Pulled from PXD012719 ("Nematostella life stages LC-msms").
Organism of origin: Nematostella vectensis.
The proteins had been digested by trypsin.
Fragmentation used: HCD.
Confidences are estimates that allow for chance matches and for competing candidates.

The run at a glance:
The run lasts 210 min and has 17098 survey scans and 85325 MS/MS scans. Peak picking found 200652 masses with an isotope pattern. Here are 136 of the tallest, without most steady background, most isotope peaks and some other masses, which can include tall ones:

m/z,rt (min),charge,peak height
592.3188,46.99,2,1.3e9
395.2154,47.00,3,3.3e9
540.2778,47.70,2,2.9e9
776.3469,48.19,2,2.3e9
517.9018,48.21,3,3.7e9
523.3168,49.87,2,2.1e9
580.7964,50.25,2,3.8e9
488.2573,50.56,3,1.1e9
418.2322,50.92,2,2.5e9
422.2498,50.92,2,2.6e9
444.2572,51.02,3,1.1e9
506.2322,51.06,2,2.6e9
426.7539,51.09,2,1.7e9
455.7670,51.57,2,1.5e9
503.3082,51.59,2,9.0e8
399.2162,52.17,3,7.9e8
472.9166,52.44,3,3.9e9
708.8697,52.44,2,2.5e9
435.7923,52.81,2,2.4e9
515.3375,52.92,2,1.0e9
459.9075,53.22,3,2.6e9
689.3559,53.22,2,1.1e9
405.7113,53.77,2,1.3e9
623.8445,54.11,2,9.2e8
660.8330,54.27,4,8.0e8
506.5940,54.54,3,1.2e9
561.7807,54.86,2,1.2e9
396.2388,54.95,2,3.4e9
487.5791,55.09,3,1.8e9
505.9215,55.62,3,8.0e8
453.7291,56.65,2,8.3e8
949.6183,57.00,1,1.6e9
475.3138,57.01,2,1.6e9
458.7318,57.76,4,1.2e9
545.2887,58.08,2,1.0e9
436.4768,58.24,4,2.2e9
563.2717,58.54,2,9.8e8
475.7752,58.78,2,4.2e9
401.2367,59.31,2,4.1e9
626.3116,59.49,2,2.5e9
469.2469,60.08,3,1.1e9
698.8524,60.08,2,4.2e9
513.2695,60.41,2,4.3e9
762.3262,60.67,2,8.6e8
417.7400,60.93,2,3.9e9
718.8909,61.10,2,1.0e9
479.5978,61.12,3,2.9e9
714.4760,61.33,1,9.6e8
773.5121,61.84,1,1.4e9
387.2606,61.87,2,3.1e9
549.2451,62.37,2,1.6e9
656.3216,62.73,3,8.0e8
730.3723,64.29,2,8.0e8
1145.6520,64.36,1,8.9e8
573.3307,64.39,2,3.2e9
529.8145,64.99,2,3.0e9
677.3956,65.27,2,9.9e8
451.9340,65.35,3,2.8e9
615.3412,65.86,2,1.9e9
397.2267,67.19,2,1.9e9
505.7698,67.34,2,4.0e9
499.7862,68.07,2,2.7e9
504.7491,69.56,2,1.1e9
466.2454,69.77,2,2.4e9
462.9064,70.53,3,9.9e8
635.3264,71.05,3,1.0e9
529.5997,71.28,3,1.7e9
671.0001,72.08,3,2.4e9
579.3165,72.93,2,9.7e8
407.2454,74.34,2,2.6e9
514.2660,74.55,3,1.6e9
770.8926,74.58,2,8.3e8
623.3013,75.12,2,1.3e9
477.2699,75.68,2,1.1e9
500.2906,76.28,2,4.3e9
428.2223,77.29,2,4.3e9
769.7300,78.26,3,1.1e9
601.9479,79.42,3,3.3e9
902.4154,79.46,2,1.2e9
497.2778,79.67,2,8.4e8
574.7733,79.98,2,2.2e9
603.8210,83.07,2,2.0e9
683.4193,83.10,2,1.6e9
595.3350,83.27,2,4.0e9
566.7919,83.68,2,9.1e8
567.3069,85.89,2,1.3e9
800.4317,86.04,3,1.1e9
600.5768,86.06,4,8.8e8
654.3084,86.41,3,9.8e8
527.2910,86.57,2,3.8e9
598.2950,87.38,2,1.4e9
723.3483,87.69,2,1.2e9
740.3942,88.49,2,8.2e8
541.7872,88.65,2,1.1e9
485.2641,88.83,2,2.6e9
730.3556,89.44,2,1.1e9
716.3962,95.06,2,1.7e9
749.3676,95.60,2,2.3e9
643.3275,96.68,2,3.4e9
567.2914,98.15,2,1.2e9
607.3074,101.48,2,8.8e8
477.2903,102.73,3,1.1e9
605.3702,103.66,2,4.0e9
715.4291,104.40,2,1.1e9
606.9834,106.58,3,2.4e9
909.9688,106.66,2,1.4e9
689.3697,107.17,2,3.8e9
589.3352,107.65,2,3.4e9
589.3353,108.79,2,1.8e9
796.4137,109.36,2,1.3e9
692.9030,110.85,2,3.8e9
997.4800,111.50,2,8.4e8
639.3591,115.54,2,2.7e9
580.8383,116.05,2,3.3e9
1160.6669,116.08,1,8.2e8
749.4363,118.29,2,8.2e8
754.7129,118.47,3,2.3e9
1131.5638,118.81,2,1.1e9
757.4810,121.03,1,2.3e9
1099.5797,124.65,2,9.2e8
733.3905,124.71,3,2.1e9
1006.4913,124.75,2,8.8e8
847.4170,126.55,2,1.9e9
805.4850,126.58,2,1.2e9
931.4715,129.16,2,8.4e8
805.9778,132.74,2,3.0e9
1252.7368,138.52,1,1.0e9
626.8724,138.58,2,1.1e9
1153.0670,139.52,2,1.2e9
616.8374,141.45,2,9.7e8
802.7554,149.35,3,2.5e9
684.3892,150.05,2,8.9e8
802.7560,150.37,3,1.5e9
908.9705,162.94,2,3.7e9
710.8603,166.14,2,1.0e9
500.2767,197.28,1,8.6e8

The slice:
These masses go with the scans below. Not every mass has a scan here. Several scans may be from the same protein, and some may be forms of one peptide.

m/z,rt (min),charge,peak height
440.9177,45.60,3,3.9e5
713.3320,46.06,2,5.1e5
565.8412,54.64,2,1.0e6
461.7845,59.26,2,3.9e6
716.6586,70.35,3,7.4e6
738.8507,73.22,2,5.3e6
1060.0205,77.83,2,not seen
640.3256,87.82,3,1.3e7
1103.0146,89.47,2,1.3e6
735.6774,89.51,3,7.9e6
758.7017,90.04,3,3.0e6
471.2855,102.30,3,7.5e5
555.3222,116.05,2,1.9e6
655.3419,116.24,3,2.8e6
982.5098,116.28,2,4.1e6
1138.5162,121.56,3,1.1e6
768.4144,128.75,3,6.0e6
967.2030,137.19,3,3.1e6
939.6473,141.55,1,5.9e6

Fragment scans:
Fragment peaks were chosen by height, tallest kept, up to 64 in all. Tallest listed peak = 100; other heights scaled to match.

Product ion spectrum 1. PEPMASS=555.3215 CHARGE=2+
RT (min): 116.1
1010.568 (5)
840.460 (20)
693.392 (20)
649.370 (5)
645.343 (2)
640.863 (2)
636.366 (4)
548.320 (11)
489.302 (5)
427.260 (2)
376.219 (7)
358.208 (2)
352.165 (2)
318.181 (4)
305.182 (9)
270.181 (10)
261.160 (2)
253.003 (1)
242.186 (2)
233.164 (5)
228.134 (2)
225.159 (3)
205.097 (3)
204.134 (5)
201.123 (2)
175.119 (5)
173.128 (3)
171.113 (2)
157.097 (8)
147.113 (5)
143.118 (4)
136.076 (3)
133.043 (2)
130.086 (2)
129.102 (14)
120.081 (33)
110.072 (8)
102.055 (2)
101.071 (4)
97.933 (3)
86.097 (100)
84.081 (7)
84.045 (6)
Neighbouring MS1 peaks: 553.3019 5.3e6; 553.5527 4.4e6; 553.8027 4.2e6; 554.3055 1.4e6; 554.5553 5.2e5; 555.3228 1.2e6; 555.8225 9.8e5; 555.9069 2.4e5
What each peak is:
Imm-K-NH3: 84.08
Imm-L/I: 86.10
Imm-F: 120.08
a2: 129.10
y1-NH3: 130.09
internal GI-CO: 143.12
y1: 147.11
b2: 157.10
internal GI: 171.11
y2: 204.13
internal FG: 205.10
internal IF-CO: 233.16
a3: 242.19
internal IF: 261.16
b3: 270.18
y3: 305.18
internal GIF: 318.18
internal FGF: 352.17
y4-H2O: 358.21
y4: 376.22
y5: 489.30
y6: 636.37
y7: 693.39
y8: 840.46
y10: 1010.57
Assignment: VGIFGFLATGK
Assignment confidence: 0.99
Source protein: Carboxylic ester hydrolase (NEMVEDRAFT_v1g160761, A7RN08)

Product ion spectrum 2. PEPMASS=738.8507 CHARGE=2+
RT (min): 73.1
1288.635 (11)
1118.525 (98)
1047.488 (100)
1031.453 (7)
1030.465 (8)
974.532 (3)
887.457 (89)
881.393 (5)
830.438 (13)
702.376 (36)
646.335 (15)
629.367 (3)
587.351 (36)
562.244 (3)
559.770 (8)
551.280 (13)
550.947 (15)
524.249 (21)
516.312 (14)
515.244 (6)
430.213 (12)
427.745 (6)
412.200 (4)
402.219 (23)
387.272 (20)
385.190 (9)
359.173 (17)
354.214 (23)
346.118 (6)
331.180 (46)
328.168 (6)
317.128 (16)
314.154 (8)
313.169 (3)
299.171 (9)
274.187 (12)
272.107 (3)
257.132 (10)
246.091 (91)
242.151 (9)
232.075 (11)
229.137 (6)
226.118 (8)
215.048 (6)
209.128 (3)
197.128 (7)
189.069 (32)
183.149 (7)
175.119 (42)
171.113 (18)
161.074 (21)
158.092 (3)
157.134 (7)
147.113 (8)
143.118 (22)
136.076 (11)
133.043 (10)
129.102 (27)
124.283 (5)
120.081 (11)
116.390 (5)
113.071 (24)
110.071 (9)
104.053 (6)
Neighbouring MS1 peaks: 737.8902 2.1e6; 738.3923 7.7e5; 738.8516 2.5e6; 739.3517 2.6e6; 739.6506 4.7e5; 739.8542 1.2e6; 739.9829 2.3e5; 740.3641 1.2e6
What each peak is:
Imm-M: 104.05
Imm-C(cam): 133.04
internal GL-CO: 143.12
y1-NH3: 158.09
a2: 161.07
internal GL: 171.11
y1: 175.12
b2: 189.07
internal AC[Carbamidomethyl]: 232.08
internal GLA: 242.15
b3: 246.09
y2: 274.19
a4: 331.18
internal C[Carbamidomethyl]GQ: 346.12
b4: 359.17
y3: 387.27
a5: 402.22
b5-H2O: 412.20
b5: 430.21
y9-H2O^2: 515.24
y4: 516.31
y9^2: 524.25
y10^2: 559.77
y5: 587.35
y6: 702.38
y7: 830.44
y8: 887.46
y9-NH3: 1030.47
y9: 1047.49
y10: 1118.53
y12: 1288.64
Assignment: GMGLAC[Carbamidomethyl]GQDAELVR
Assignment confidence: 0.99
Source protein: Dihydropyrimidine dehydrogenase [NADP(+)] (NEMVEDRAFT_v1g190441, A7SJG5)

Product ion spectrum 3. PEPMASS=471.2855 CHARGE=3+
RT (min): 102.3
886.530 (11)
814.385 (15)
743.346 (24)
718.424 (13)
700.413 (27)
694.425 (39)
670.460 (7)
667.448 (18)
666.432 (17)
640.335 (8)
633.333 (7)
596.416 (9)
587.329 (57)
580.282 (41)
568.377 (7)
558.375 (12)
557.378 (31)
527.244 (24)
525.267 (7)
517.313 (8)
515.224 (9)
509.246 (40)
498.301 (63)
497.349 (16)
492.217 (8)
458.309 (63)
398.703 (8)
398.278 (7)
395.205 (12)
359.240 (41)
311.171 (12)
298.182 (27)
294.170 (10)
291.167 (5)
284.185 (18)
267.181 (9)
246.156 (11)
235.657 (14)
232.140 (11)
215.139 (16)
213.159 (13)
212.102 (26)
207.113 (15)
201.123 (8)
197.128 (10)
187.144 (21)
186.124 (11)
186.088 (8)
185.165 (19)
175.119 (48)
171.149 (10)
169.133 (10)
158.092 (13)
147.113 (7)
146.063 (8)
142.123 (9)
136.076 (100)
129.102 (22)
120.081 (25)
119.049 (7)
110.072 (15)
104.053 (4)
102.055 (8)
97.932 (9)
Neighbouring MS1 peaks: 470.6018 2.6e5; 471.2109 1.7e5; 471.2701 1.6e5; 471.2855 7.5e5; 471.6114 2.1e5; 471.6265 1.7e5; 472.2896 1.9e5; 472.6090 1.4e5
What each peak is:
y1-NH3: 158.09
y1: 175.12
a2: 187.14
b2-H2O: 197.13
b2: 215.14
y2: 246.16
internal PNV: 311.17
y3: 359.24
y4: 458.31
internal PNVTD: 527.24
y5: 557.38
y6: 670.46
y8: 886.53
Assignment: LTPNVTDIVVIAR with an M+1 precursor
Assignment confidence: 0.98
Source protein: Dihydropyrimidine dehydrogenase [NADP(+)] (NEMVEDRAFT_v1g190441, A7SJG5)

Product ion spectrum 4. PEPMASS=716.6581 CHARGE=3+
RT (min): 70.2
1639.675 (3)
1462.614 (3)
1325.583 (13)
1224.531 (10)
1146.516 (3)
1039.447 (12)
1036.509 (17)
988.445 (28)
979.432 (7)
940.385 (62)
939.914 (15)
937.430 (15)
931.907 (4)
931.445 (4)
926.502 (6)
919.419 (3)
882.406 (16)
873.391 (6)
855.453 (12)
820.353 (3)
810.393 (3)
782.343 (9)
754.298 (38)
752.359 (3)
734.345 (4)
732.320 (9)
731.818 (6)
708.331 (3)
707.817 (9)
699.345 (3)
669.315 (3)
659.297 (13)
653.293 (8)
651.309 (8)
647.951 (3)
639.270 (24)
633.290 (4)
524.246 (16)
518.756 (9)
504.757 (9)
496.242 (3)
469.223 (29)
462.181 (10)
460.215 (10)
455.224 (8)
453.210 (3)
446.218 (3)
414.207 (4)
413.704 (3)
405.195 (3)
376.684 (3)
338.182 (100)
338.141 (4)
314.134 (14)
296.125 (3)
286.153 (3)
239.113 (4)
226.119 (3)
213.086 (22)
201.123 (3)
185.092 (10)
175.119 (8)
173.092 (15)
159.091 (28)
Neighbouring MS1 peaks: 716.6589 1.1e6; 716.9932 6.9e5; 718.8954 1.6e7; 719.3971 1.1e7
What each peak is:
Imm-W: 159.09
b2: 173.09
y1: 175.12
internal PD-CO: 185.09
internal TV: 201.12
internal PD: 213.09
internal TH: 239.11
internal VW: 286.15
internal TPD-H2O: 296.13
internal TPD: 314.13
y2: 338.18
y3: 453.21
y7-NH3^2: 462.18
y4: 524.25
y5: 639.27
internal PDTVTH: 651.31
y17^3: 659.30
y12^2: 731.82
y12^2 isotope: 732.32
y6: 754.30
y13^2: 782.34
y15-H2O^2: 873.39
y15^2: 882.41
y16^2: 939.91
y7: 940.39
y17-H2O^2: 979.43
y17^2: 988.45
y8: 1039.45
y10: 1224.53
y11: 1325.58
y12: 1462.61
Assignment: ATPDTVTHTGQVWDDADYR
Assignment confidence: 0.99
Source protein: Complex I-13kD-A (NEMVEDRAFT_v1g90763, A7RRE7)

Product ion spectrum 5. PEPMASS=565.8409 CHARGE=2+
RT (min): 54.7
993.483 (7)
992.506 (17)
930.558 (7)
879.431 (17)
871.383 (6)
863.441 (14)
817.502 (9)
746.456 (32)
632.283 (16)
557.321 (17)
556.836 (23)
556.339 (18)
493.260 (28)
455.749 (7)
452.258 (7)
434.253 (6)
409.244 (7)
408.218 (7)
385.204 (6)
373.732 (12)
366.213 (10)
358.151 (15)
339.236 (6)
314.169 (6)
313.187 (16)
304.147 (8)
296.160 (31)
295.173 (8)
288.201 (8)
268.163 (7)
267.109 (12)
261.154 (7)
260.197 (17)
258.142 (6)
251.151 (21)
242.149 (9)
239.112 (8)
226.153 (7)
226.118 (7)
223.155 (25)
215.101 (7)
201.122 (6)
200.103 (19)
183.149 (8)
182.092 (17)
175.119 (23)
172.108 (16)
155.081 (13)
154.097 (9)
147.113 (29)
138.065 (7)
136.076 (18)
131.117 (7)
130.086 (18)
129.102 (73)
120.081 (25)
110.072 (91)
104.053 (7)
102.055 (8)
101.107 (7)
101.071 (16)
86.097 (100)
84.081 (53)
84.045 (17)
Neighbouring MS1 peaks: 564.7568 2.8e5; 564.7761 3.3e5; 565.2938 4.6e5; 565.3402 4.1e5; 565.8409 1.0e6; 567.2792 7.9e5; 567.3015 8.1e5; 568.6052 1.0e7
What each peak is:
Imm-Q-NH3: 84.05
Imm-K-NH3: 84.08
Imm-L/I: 86.10
a1: 101.07
Imm-K: 101.11
Imm-F: 120.08
y1-H2O: 129.10
y1-NH3: 130.09
y1: 147.11
a2: 172.11
b2-H2O: 182.09
b2: 200.10
y2: 261.15
b3-H2O: 295.17
b3-NH3: 296.16
b3: 313.19
b4-H2O: 366.21
y6^2: 373.73
prec-H2O^2: 556.34
prec-H2O^2 isotope: 556.84
y6: 746.46
y7: 817.50
Assignment: QALAPIKFNK with an M+1 precursor
Assignment confidence: 0.99
Source protein: Dihydropyrimidine dehydrogenase [NADP(+)] (NEMVEDRAFT_v1g190441, A7SJG5)

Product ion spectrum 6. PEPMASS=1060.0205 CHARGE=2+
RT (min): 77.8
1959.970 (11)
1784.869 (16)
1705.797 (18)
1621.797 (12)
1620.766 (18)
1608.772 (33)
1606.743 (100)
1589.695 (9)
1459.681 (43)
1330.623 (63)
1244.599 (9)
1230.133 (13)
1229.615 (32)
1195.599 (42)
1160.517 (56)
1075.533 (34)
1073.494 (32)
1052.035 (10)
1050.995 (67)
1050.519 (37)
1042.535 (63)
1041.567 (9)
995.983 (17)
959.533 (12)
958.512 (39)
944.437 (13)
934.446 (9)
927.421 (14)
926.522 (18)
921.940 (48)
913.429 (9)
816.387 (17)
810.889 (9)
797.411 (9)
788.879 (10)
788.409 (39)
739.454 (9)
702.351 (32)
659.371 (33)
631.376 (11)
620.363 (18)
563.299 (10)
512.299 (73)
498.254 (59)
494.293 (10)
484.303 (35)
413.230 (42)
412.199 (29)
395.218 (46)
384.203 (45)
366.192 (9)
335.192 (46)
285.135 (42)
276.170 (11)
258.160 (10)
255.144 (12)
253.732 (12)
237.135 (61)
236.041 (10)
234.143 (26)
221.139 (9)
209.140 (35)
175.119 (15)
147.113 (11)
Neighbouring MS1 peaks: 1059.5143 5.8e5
What each peak is:
y1: 147.11
internal HV-CO: 209.14
y2: 234.14
internal HV: 237.14
b2-H2O: 258.16
b2: 276.17
internal FH: 285.14
y3: 335.19
internal FHV: 384.20
b3-H2O: 395.22
b3: 413.23
a4: 484.30
b4-H2O: 494.29
y4: 498.25
b4: 512.30
b5: 659.37
y6: 702.35
b6: 788.41
b14^2: 810.89
y7: 816.39
y16-NH3^2: 913.43
y16^2: 921.94
y8-NH3: 927.42
b16-NH3^2: 934.45
y8: 944.44
b8: 958.51
prec-H2O^2: 1050.52
prec-NH3^2: 1051.00
y9: 1073.49
y10: 1160.52
y12: 1330.62
y13: 1459.68
y14-NH3: 1589.70
y14: 1606.74
b14: 1620.77
y15: 1705.80
Assignment: KFHVFEGLSEQNGFYTSK with an M+1 precursor
Assignment confidence: 0.99
Source protein: Dihydropyrimidine dehydrogenase [NADP(+)] (NEMVEDRAFT_v1g190441, A7SJG5)

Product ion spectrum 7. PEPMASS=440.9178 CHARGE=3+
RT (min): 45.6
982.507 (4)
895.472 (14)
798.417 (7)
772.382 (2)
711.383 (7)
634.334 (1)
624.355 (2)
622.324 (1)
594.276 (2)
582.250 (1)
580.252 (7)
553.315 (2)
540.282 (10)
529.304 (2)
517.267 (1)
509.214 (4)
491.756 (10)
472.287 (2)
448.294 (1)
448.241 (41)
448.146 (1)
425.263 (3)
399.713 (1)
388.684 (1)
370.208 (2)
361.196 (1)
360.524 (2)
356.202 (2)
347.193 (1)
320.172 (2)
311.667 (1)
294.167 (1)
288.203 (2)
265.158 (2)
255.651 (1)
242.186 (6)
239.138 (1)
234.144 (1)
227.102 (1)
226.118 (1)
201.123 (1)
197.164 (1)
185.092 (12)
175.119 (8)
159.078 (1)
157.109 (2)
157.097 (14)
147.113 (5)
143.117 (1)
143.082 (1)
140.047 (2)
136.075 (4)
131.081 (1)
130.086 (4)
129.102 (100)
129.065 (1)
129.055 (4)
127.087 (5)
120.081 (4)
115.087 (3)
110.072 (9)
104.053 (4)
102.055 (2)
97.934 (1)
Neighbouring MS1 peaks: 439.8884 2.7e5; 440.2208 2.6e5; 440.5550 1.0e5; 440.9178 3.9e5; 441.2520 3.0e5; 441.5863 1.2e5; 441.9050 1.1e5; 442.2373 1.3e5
What each peak is:
Imm-H: 110.07
y1-H2O: 157.11
y1: 175.12
b2: 242.19
y2: 288.20
y6-H2O^2: 347.19
y6^2: 356.20
y10^3: 360.52
y7^2: 399.71
y3: 425.26
y8^2: 448.24
y9^2: 491.76
b10^2: 517.27
y10^2: 540.28
y4: 553.32
y5: 624.36
y6: 711.38
y7: 798.42
y8: 895.47
y9: 982.51
Assignment: LKPSPSSAQHLR
Assignment confidence: 0.99
Source protein: Carboxylic ester hydrolase (NEMVEDRAFT_v1g160761, A7RN08)

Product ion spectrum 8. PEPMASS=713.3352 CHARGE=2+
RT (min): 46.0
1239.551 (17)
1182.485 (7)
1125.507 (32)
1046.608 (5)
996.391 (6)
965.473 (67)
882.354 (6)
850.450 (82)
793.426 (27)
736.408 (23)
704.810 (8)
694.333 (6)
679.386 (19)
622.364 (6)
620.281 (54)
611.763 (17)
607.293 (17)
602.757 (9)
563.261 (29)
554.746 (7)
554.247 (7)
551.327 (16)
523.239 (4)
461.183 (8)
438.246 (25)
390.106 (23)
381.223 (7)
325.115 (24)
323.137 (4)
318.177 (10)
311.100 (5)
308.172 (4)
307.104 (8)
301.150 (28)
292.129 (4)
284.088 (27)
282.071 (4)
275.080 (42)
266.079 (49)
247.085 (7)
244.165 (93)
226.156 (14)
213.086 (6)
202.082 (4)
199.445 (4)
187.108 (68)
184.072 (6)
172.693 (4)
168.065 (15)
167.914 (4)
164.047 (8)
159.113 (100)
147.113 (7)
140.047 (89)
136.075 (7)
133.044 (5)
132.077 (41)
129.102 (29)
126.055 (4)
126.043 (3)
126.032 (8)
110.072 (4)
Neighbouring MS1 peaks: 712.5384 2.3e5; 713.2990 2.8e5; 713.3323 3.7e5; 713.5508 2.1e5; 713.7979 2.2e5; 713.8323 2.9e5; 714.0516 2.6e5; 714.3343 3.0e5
What each peak is:
Imm-H: 110.07
y1-H2O: 129.10
Imm-C(cam): 133.04
y1: 147.11
a2: 159.11
b2: 187.11
y2-H2O: 226.16
y2: 244.17
internal NC[Carbamidomethyl]-CO: 247.09
internal NC[Carbamidomethyl]: 275.08
b3: 301.15
internal LGH: 308.17
y3: 381.22
internal NC[Carbamidomethyl]D: 390.11
y4: 438.25
b4: 461.18
y5: 551.33
y12-H2O^2: 554.25
y12-NH3^2: 554.75
y12^2: 563.26
y13-NH3^2: 611.76
y13^2: 620.28
y6: 622.36
y7: 679.39
prec-NH3^2: 704.81
y8: 736.41
y9: 793.43
y10: 850.45
y11: 965.47
y12: 1125.51
b13: 1182.49
y13: 1239.55
Assignment: SVNC[Carbamidomethyl]DGGGGALGHPK
Assignment confidence: 0.90
Source protein: Complex I-13kD-A (NEMVEDRAFT_v1g90763, A7RRE7)

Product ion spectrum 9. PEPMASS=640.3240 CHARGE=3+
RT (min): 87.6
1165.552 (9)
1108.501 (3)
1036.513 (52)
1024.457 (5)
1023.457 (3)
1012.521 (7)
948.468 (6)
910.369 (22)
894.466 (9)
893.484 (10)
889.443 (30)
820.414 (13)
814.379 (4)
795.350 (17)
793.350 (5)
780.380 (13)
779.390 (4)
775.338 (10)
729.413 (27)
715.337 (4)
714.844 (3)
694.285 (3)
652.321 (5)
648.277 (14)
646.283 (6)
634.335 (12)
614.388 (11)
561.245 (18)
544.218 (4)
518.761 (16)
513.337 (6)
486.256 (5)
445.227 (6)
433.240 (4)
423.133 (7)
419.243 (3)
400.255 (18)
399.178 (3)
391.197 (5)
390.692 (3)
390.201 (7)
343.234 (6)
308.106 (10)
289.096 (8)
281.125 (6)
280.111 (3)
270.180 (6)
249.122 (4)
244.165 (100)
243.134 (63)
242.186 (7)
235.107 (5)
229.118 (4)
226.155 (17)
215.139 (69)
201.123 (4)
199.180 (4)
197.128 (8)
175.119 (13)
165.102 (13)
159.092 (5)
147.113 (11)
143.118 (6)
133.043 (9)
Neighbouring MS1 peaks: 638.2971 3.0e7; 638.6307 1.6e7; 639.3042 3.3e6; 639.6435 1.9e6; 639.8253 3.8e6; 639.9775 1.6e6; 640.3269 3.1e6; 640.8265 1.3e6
What each peak is: none made
Assignment: not identified

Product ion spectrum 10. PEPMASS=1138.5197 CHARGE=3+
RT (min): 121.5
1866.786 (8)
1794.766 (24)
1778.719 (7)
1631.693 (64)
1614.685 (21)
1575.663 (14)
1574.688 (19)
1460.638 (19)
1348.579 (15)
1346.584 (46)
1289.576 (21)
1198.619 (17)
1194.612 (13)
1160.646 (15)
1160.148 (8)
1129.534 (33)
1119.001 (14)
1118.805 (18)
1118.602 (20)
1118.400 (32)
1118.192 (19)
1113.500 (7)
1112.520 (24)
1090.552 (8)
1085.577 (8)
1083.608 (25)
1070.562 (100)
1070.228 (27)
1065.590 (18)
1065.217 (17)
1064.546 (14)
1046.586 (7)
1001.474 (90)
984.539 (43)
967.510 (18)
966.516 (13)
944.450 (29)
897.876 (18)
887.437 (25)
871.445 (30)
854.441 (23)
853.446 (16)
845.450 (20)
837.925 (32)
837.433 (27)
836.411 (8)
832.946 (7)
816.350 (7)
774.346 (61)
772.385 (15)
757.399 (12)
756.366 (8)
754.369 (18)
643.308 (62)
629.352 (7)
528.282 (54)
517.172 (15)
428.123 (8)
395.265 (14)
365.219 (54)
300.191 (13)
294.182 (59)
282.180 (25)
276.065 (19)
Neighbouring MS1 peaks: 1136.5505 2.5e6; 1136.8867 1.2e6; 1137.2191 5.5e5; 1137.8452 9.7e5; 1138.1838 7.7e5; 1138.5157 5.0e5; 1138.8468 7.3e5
What each peak is:
internal DC[Carbamidomethyl]: 276.07
b3-H2O: 282.18
y2: 294.18
b3: 300.19
y3: 365.22
b4-H2O: 395.27
y4: 528.28
b6: 629.35
y5: 643.31
b7: 757.40
y6: 774.35
y15^2: 816.35
b8-H2O: 853.45
b8-NH3: 854.44
b8: 871.45
y7: 887.44
y16^2: 897.88
y8: 944.45
b9-H2O: 966.52
b9-NH3: 967.51
b9: 984.54
y9: 1001.47
b10-H2O: 1065.59
b10: 1083.61
y10-NH3: 1112.52
y10: 1129.53
b11: 1198.62
y11: 1289.58
y12: 1346.58
y13: 1460.64
y14: 1574.69
y15-NH3: 1614.69
y15: 1631.69
y16: 1794.77
Assignment: LVSLSEQNLVDC[Carbamidomethyl]STAYGNNGC[Carbamidomethyl]QGGLMDYAFK with an M+2 precursor
Assignment confidence: 0.99
Source protein: Cathepsin L (NEMVEDRAFT_v1g190019, A7SHX1)

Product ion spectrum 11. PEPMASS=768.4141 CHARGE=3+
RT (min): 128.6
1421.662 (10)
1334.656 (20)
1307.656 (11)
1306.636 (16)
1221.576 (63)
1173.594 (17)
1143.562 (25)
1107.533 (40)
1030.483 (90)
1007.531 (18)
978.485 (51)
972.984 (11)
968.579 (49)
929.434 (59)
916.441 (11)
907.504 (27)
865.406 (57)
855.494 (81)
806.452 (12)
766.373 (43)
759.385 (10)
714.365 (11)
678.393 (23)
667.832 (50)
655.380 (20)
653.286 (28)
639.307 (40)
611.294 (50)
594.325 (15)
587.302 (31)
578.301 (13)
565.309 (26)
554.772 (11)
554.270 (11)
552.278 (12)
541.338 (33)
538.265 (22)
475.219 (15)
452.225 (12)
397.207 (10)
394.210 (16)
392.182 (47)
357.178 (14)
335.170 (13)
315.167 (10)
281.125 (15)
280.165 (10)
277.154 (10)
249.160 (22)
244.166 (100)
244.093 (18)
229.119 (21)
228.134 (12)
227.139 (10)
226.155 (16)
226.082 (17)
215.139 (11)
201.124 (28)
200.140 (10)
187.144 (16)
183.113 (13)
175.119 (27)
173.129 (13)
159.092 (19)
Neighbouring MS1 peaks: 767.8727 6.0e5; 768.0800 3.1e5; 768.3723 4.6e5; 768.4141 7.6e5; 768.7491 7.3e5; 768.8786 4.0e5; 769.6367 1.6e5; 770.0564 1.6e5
What each peak is:
a2: 200.14
y2-H2O: 226.16
y2-NH3: 227.14
b2: 228.13
y2: 244.17
b3: 315.17
internal IEN: 357.18
y5: 541.34
b10^2: 554.77
y6: 655.38
b14-H2O^2: 759.39
y8: 855.49
y9: 968.58
Assignment: [Carbamyl]-ALSTHSPEIENLLSLNPSIPK
Assignment confidence: 0.40
Competing matches: other, probability 0.60
Source protein: Dihydropyrimidine dehydrogenase [NADP(+)] (NEMVEDRAFT_v1g190441, A7SJG5), if the peptide is right

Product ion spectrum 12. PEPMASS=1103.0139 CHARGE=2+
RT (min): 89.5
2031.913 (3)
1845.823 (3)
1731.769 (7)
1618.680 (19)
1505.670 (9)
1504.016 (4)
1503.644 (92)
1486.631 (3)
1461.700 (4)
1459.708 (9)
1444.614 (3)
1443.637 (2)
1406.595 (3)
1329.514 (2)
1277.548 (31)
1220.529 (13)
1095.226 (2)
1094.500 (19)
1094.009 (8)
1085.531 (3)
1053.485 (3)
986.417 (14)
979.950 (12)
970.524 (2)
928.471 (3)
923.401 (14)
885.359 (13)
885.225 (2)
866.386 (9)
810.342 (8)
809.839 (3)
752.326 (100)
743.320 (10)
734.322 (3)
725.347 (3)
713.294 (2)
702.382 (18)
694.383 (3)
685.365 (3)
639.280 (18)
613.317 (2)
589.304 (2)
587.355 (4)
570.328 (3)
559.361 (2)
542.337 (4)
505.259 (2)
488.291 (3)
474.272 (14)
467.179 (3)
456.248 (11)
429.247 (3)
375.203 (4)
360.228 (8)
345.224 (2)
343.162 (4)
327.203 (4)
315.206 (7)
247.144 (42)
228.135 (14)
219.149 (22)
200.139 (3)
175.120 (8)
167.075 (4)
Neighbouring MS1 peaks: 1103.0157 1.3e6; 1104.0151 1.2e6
What each peak is:
y1: 175.12
internal IN-CO: 200.14
a2: 219.15
internal IN: 228.14
b2: 247.14
internal NLD: 343.16
y3: 345.22
b3: 360.23
internal FIN: 375.20
internal INLD: 456.25
b4: 474.27
y4: 505.26
a5: 559.36
b5-NH3: 570.33
b5: 587.36
y11^2: 639.28
b6-NH3: 685.37
b6: 702.38
y6: 725.35
y13-H2O^2: 743.32
y13^2: 752.33
y14^2: 809.84
y15^2: 866.39
y7: 885.36
y16^2: 923.40
b8: 928.47
y17^2: 979.95
y8: 986.42
y18^2: 1053.49
prec-H2O^2: 1094.01
prec-NH3^2: 1094.50
y10: 1220.53
y11: 1277.55
y12: 1406.60
y13-NH3: 1486.63
y13: 1503.64
y14: 1618.68
y15: 1731.77
y16: 1845.82
Assignment: VFINLDPEGPHTC[Carbamidomethyl]GYC[Carbamidomethyl]GLR
Assignment confidence: 0.99
Source protein: Complex I-13kD-A (NEMVEDRAFT_v1g90763, A7RRE7)

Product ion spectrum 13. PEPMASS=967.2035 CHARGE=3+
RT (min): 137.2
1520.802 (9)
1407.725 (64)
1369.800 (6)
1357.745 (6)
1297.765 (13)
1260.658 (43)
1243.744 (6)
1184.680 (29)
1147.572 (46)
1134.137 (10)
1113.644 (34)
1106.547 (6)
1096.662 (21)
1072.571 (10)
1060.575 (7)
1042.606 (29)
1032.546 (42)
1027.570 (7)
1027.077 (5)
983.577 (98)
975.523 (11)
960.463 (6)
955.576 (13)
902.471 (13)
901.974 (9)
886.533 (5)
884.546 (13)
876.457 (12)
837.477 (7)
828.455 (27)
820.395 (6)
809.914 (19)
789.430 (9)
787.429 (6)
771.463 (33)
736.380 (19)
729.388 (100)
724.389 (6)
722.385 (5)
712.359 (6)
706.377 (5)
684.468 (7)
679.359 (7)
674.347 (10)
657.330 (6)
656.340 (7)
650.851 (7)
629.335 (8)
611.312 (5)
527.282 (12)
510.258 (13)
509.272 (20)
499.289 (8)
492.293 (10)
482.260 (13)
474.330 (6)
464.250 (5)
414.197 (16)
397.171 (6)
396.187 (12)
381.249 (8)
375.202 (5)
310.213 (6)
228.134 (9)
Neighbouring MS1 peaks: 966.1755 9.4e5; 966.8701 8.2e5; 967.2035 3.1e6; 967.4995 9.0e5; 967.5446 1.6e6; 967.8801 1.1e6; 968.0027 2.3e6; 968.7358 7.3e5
What each peak is:
internal IPV: 310.21
internal NFL: 375.20
b4: 381.25
internal PDSP: 397.17
y4: 474.33
internal PVIGD: 482.26
y9^2: 492.29
internal PDSPI: 510.26
y6: 684.47
b17^2: 828.46
y8: 886.53
b18^2: 901.97
b18^2 isotope: 902.47
y9: 983.58
b11: 1060.58
y10: 1096.66
b23-H2O^2: 1147.57
y11: 1243.74
y26^2: 1357.75
b14: 1369.80
Assignment: AIPVIGDGHISPVIDGNFLPDSPITLLK with an M+1 precursor
Assignment confidence: 0.90
Source protein: Carboxylic ester hydrolase (NEMVEDRAFT_v1g160761, A7RN08)

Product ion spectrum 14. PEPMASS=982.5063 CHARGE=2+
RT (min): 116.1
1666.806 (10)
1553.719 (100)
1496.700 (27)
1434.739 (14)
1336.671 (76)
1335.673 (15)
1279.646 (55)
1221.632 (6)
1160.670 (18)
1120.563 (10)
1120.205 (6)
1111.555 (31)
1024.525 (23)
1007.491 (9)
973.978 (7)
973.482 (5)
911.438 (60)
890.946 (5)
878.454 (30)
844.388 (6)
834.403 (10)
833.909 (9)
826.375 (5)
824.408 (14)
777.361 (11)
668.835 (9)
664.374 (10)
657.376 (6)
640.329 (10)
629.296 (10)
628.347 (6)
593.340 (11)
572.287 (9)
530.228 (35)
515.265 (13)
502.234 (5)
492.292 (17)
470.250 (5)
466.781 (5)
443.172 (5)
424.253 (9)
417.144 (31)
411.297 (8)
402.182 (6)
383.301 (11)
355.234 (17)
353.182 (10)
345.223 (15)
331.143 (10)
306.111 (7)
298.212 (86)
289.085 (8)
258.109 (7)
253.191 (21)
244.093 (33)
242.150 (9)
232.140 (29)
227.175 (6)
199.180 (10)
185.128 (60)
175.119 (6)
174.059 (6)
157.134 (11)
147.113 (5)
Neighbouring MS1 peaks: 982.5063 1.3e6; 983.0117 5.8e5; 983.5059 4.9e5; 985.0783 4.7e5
What each peak is:
a2: 157.13
y1: 175.12
b2: 185.13
internal LI-CO: 199.18
internal LI: 227.18
y2: 232.14
b3: 298.21
internal IGC[Carbamidomethyl]: 331.14
y3: 345.22
internal ALIG: 355.23
a4: 383.30
b4: 411.30
y4: 492.29
y5: 593.34
b6: 628.35
y12^2: 640.33
y6: 664.37
y13^2: 668.84
y15^2: 777.36
y7: 824.41
y16^2: 833.91
y16^2 isotope: 834.40
y8: 911.44
y9-NH3: 1007.49
y9: 1024.53
y10: 1111.56
y12: 1279.65
y13: 1336.67
y14: 1496.70
y15: 1553.72
y16: 1666.81
Assignment: IALIGC[Carbamidomethyl]GPASISC[Carbamidomethyl]ATFLGR
Assignment confidence: 0.99
Source protein: Dihydropyrimidine dehydrogenase [NADP(+)] (NEMVEDRAFT_v1g190441, A7SJG5)

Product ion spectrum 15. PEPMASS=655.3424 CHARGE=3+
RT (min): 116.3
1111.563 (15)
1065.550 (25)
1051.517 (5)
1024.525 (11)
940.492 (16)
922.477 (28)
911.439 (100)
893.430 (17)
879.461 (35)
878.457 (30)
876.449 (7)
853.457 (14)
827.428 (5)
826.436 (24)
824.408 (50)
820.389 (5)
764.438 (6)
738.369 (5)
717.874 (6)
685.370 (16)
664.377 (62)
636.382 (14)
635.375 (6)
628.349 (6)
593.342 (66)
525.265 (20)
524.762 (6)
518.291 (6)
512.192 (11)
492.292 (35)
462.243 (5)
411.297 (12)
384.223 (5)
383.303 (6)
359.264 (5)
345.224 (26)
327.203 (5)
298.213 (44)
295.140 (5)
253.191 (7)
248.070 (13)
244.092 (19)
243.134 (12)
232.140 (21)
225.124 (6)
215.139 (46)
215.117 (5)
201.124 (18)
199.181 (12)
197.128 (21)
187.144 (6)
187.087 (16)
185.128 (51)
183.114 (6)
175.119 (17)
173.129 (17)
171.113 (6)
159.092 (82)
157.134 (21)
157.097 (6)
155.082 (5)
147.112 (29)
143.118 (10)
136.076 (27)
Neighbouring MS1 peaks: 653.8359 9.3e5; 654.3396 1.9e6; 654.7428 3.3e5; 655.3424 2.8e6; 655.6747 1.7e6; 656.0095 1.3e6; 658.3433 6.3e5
The same neutral mass as scan 14, at another charge and at about the same time. Shared peaks include scan 14's y3, y4, y5, y6, y7, y8, y9 and y10.
What each peak is:
internal IG-CO: 143.12
internal GP: 155.08
a2: 157.13
internal IG: 171.11
internal SI-CO: 173.13
y1: 175.12
internal SI-H2O: 183.11
b2: 185.13
internal SI: 201.12
y2-NH3: 215.12
y2: 232.14
internal SC[Carbamidomethyl]: 248.07
b3: 298.21
y3: 345.22
a4: 383.30
b4: 411.30
y4: 492.29
y5: 593.34
b6: 628.35
y6: 664.38
b7: 685.37
y7: 824.41
b9: 853.46
y8-H2O: 893.43
y8: 911.44
b10-H2O: 922.48
b10: 940.49
y9: 1024.53
y10: 1111.56
Assignment: IALIGC[Carbamidomethyl]GPASISC[Carbamidomethyl]ATFLGR
Assignment confidence: 0.99
Source protein: Dihydropyrimidine dehydrogenase [NADP(+)] (NEMVEDRAFT_v1g190441, A7SJG5)

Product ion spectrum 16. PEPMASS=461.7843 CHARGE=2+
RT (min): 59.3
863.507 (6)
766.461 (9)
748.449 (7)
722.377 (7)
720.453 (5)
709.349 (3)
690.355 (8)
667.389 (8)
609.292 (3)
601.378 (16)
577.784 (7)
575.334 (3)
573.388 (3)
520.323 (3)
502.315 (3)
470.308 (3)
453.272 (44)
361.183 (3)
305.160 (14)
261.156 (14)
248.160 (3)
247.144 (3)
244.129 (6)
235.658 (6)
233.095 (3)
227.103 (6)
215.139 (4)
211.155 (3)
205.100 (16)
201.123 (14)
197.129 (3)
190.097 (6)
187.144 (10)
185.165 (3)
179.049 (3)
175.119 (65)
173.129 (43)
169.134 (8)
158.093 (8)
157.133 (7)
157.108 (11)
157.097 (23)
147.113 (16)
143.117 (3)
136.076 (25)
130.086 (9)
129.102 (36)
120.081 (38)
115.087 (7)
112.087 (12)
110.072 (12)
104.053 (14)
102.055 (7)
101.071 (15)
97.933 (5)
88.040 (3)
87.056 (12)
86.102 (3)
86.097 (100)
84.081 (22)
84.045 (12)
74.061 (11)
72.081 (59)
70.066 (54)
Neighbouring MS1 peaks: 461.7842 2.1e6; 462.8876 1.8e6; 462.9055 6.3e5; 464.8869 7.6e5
What each peak is:
Imm-V: 72.08
Imm-R-NH3: 112.09
Imm-F: 120.08
y1-H2O: 157.11
y1-NH3: 158.09
y1: 175.12
y2-NH3: 305.16
prec-NH3^2: 453.27
b4: 502.32
y4: 520.32
a5: 573.39
b5: 601.38
y5: 667.39
a6: 720.45
b6: 748.45
y6: 766.46
Assignment: RVFVVFR
Assignment confidence: 0.99
Source protein: Dihydropyrimidine dehydrogenase [NADP(+)] (NEMVEDRAFT_v1g190441, A7SJG5)

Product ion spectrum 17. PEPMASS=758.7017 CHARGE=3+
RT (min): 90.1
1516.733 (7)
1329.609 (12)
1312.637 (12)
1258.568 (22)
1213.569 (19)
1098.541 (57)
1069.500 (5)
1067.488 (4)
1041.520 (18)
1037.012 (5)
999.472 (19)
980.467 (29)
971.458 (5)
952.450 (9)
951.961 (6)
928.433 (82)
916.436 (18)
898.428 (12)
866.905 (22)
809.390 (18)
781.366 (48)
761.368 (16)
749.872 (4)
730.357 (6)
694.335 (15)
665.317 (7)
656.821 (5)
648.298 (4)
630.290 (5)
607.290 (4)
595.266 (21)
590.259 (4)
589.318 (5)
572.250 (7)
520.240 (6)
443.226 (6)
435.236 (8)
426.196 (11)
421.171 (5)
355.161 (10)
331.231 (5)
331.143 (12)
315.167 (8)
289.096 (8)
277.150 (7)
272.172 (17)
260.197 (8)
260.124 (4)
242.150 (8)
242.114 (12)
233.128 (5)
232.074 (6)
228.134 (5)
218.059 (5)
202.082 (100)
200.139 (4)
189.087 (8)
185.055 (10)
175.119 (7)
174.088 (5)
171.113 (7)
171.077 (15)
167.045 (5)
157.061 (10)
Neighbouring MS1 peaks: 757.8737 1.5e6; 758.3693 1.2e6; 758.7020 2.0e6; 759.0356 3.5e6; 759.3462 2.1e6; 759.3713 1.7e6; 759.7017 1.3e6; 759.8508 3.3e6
What each peak is:
internal IG: 171.11
a2: 174.09
b2-NH3: 185.06
internal NI-CO: 200.14
b2: 202.08
internal NI: 228.13
internal IGA: 242.15
y2: 260.20
b3: 315.17
y3: 331.23
b4-NH3: 355.16
internal DTGF: 421.17
b5-NH3: 426.20
b5: 443.23
y5: 589.32
y11^2: 607.29
y12^2: 656.82
y13^2: 730.36
y7: 761.37
y15^2: 809.39
y16^2: 866.91
y8: 898.43
y17^2: 916.44
y18^2: 951.96
y19-H2O^2: 971.46
y19^2: 980.47
y9: 999.47
y20^2: 1037.01
y10: 1098.54
y11: 1213.57
y12: 1312.64
y14: 1516.73
Assignment: SNIGAVDTGFVDVTHGDEEALK
Assignment confidence: 0.99
Source protein: Cathepsin L (NEMVEDRAFT_v1g190019, A7SHX1)

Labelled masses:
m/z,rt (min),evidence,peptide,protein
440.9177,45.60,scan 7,LKPSPSSAQHLR,Carboxylic ester hydrolase (A7RN08)
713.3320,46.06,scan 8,SVNC[Carbamidomethyl]DGGGGALGHPK,Complex I-13kD-A (A7RRE7)
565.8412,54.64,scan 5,QALAPIKFNK with an M+1 precursor,Dihydropyrimidine dehydrogenase [NADP(+)] (A7SJG5)
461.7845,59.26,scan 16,RVFVVFR,Dihydropyrimidine dehydrogenase [NADP(+)] (A7SJG5)
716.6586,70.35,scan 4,ATPDTVTHTGQVWDDADYR,Complex I-13kD-A (A7RRE7)
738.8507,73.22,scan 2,GMGLAC[Carbamidomethyl]GQDAELVR,Dihydropyrimidine dehydrogenase [NADP(+)] (A7SJG5)
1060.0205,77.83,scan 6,KFHVFEGLSEQNGFYTSK with an M+1 precursor,Dihydropyrimidine dehydrogenase [NADP(+)] (A7SJG5)
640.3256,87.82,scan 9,unlabelled,-
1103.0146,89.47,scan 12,VFINLDPEGPHTC[Carbamidomethyl]GYC[Carbamidomethyl]GLR,Complex I-13kD-A (A7RRE7)
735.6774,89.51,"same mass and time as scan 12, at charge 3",VFINLDPEGPHTC[Carbamidomethyl]GYC[Carbamidomethyl]GLR,Complex I-13kD-A (A7RRE7)
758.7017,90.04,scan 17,SNIGAVDTGFVDVTHGDEEALK,Cathepsin L (A7SHX1)
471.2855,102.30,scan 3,LTPNVTDIVVIAR with an M+1 precursor,Dihydropyrimidine dehydrogenase [NADP(+)] (A7SJG5)
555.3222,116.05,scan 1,VGIFGFLATGK,Carboxylic ester hydrolase (A7RN08)
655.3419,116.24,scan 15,IALIGC[Carbamidomethyl]GPASISC[Carbamidomethyl]ATFLGR,Dihydropyrimidine dehydrogenase [NADP(+)] (A7SJG5)
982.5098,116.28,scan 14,IALIGC[Carbamidomethyl]GPASISC[Carbamidomethyl]ATFLGR,Dihydropyrimidine dehydrogenase [NADP(+)] (A7SJG5)
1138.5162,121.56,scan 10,LVSLSEQNLVDC[Carbamidomethyl]STAYGNNGC[Carbamidomethyl]QGGLMDYAFK with an M+2 precursor,Cathepsin L (A7SHX1)
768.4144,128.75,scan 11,[Carbamyl]-ALSTHSPEIENLLSLNPSIPK (only a guess),"Dihydropyrimidine dehydrogenase [NADP(+)] (A7SJG5), if the peptide is right"
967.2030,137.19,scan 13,AIPVIGDGHISPVIDGNFLPDSPITLLK with an M+1 precursor,Carboxylic ester hydrolase (A7RN08)
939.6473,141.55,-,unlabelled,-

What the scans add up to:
- Scans 1, 7 and 13: 3 peptides of Carboxylic ester hydrolase (NEMVEDRAFT_v1g160761, A7RN08). These scans cover residues 160-170, 287-314 and 515-526 of its 582 residues.
- Scans 2, 3, 5, 6, 14, 15 and 16: 6 peptides of Dihydropyrimidine dehydrogenase [NADP(+)] (NEMVEDRAFT_v1g190441, A7SJG5). These scans cover residues 189-207, 290-307, 358-364, 449-458, 679-692 and 710-722 of its 1081 residues. Scan 11 may belong here too.
- Scans 4, 8 and 12: 3 peptides of Complex I-13kD-A (NEMVEDRAFT_v1g90763, A7RRE7). These scans cover residues 5-23 and 55-88 of its 95 residues.
- Scans 10 and 17: 2 peptides of Cathepsin L (NEMVEDRAFT_v1g190019, A7SHX1). These scans cover residues 158-188 and 216-237 of its 330 residues.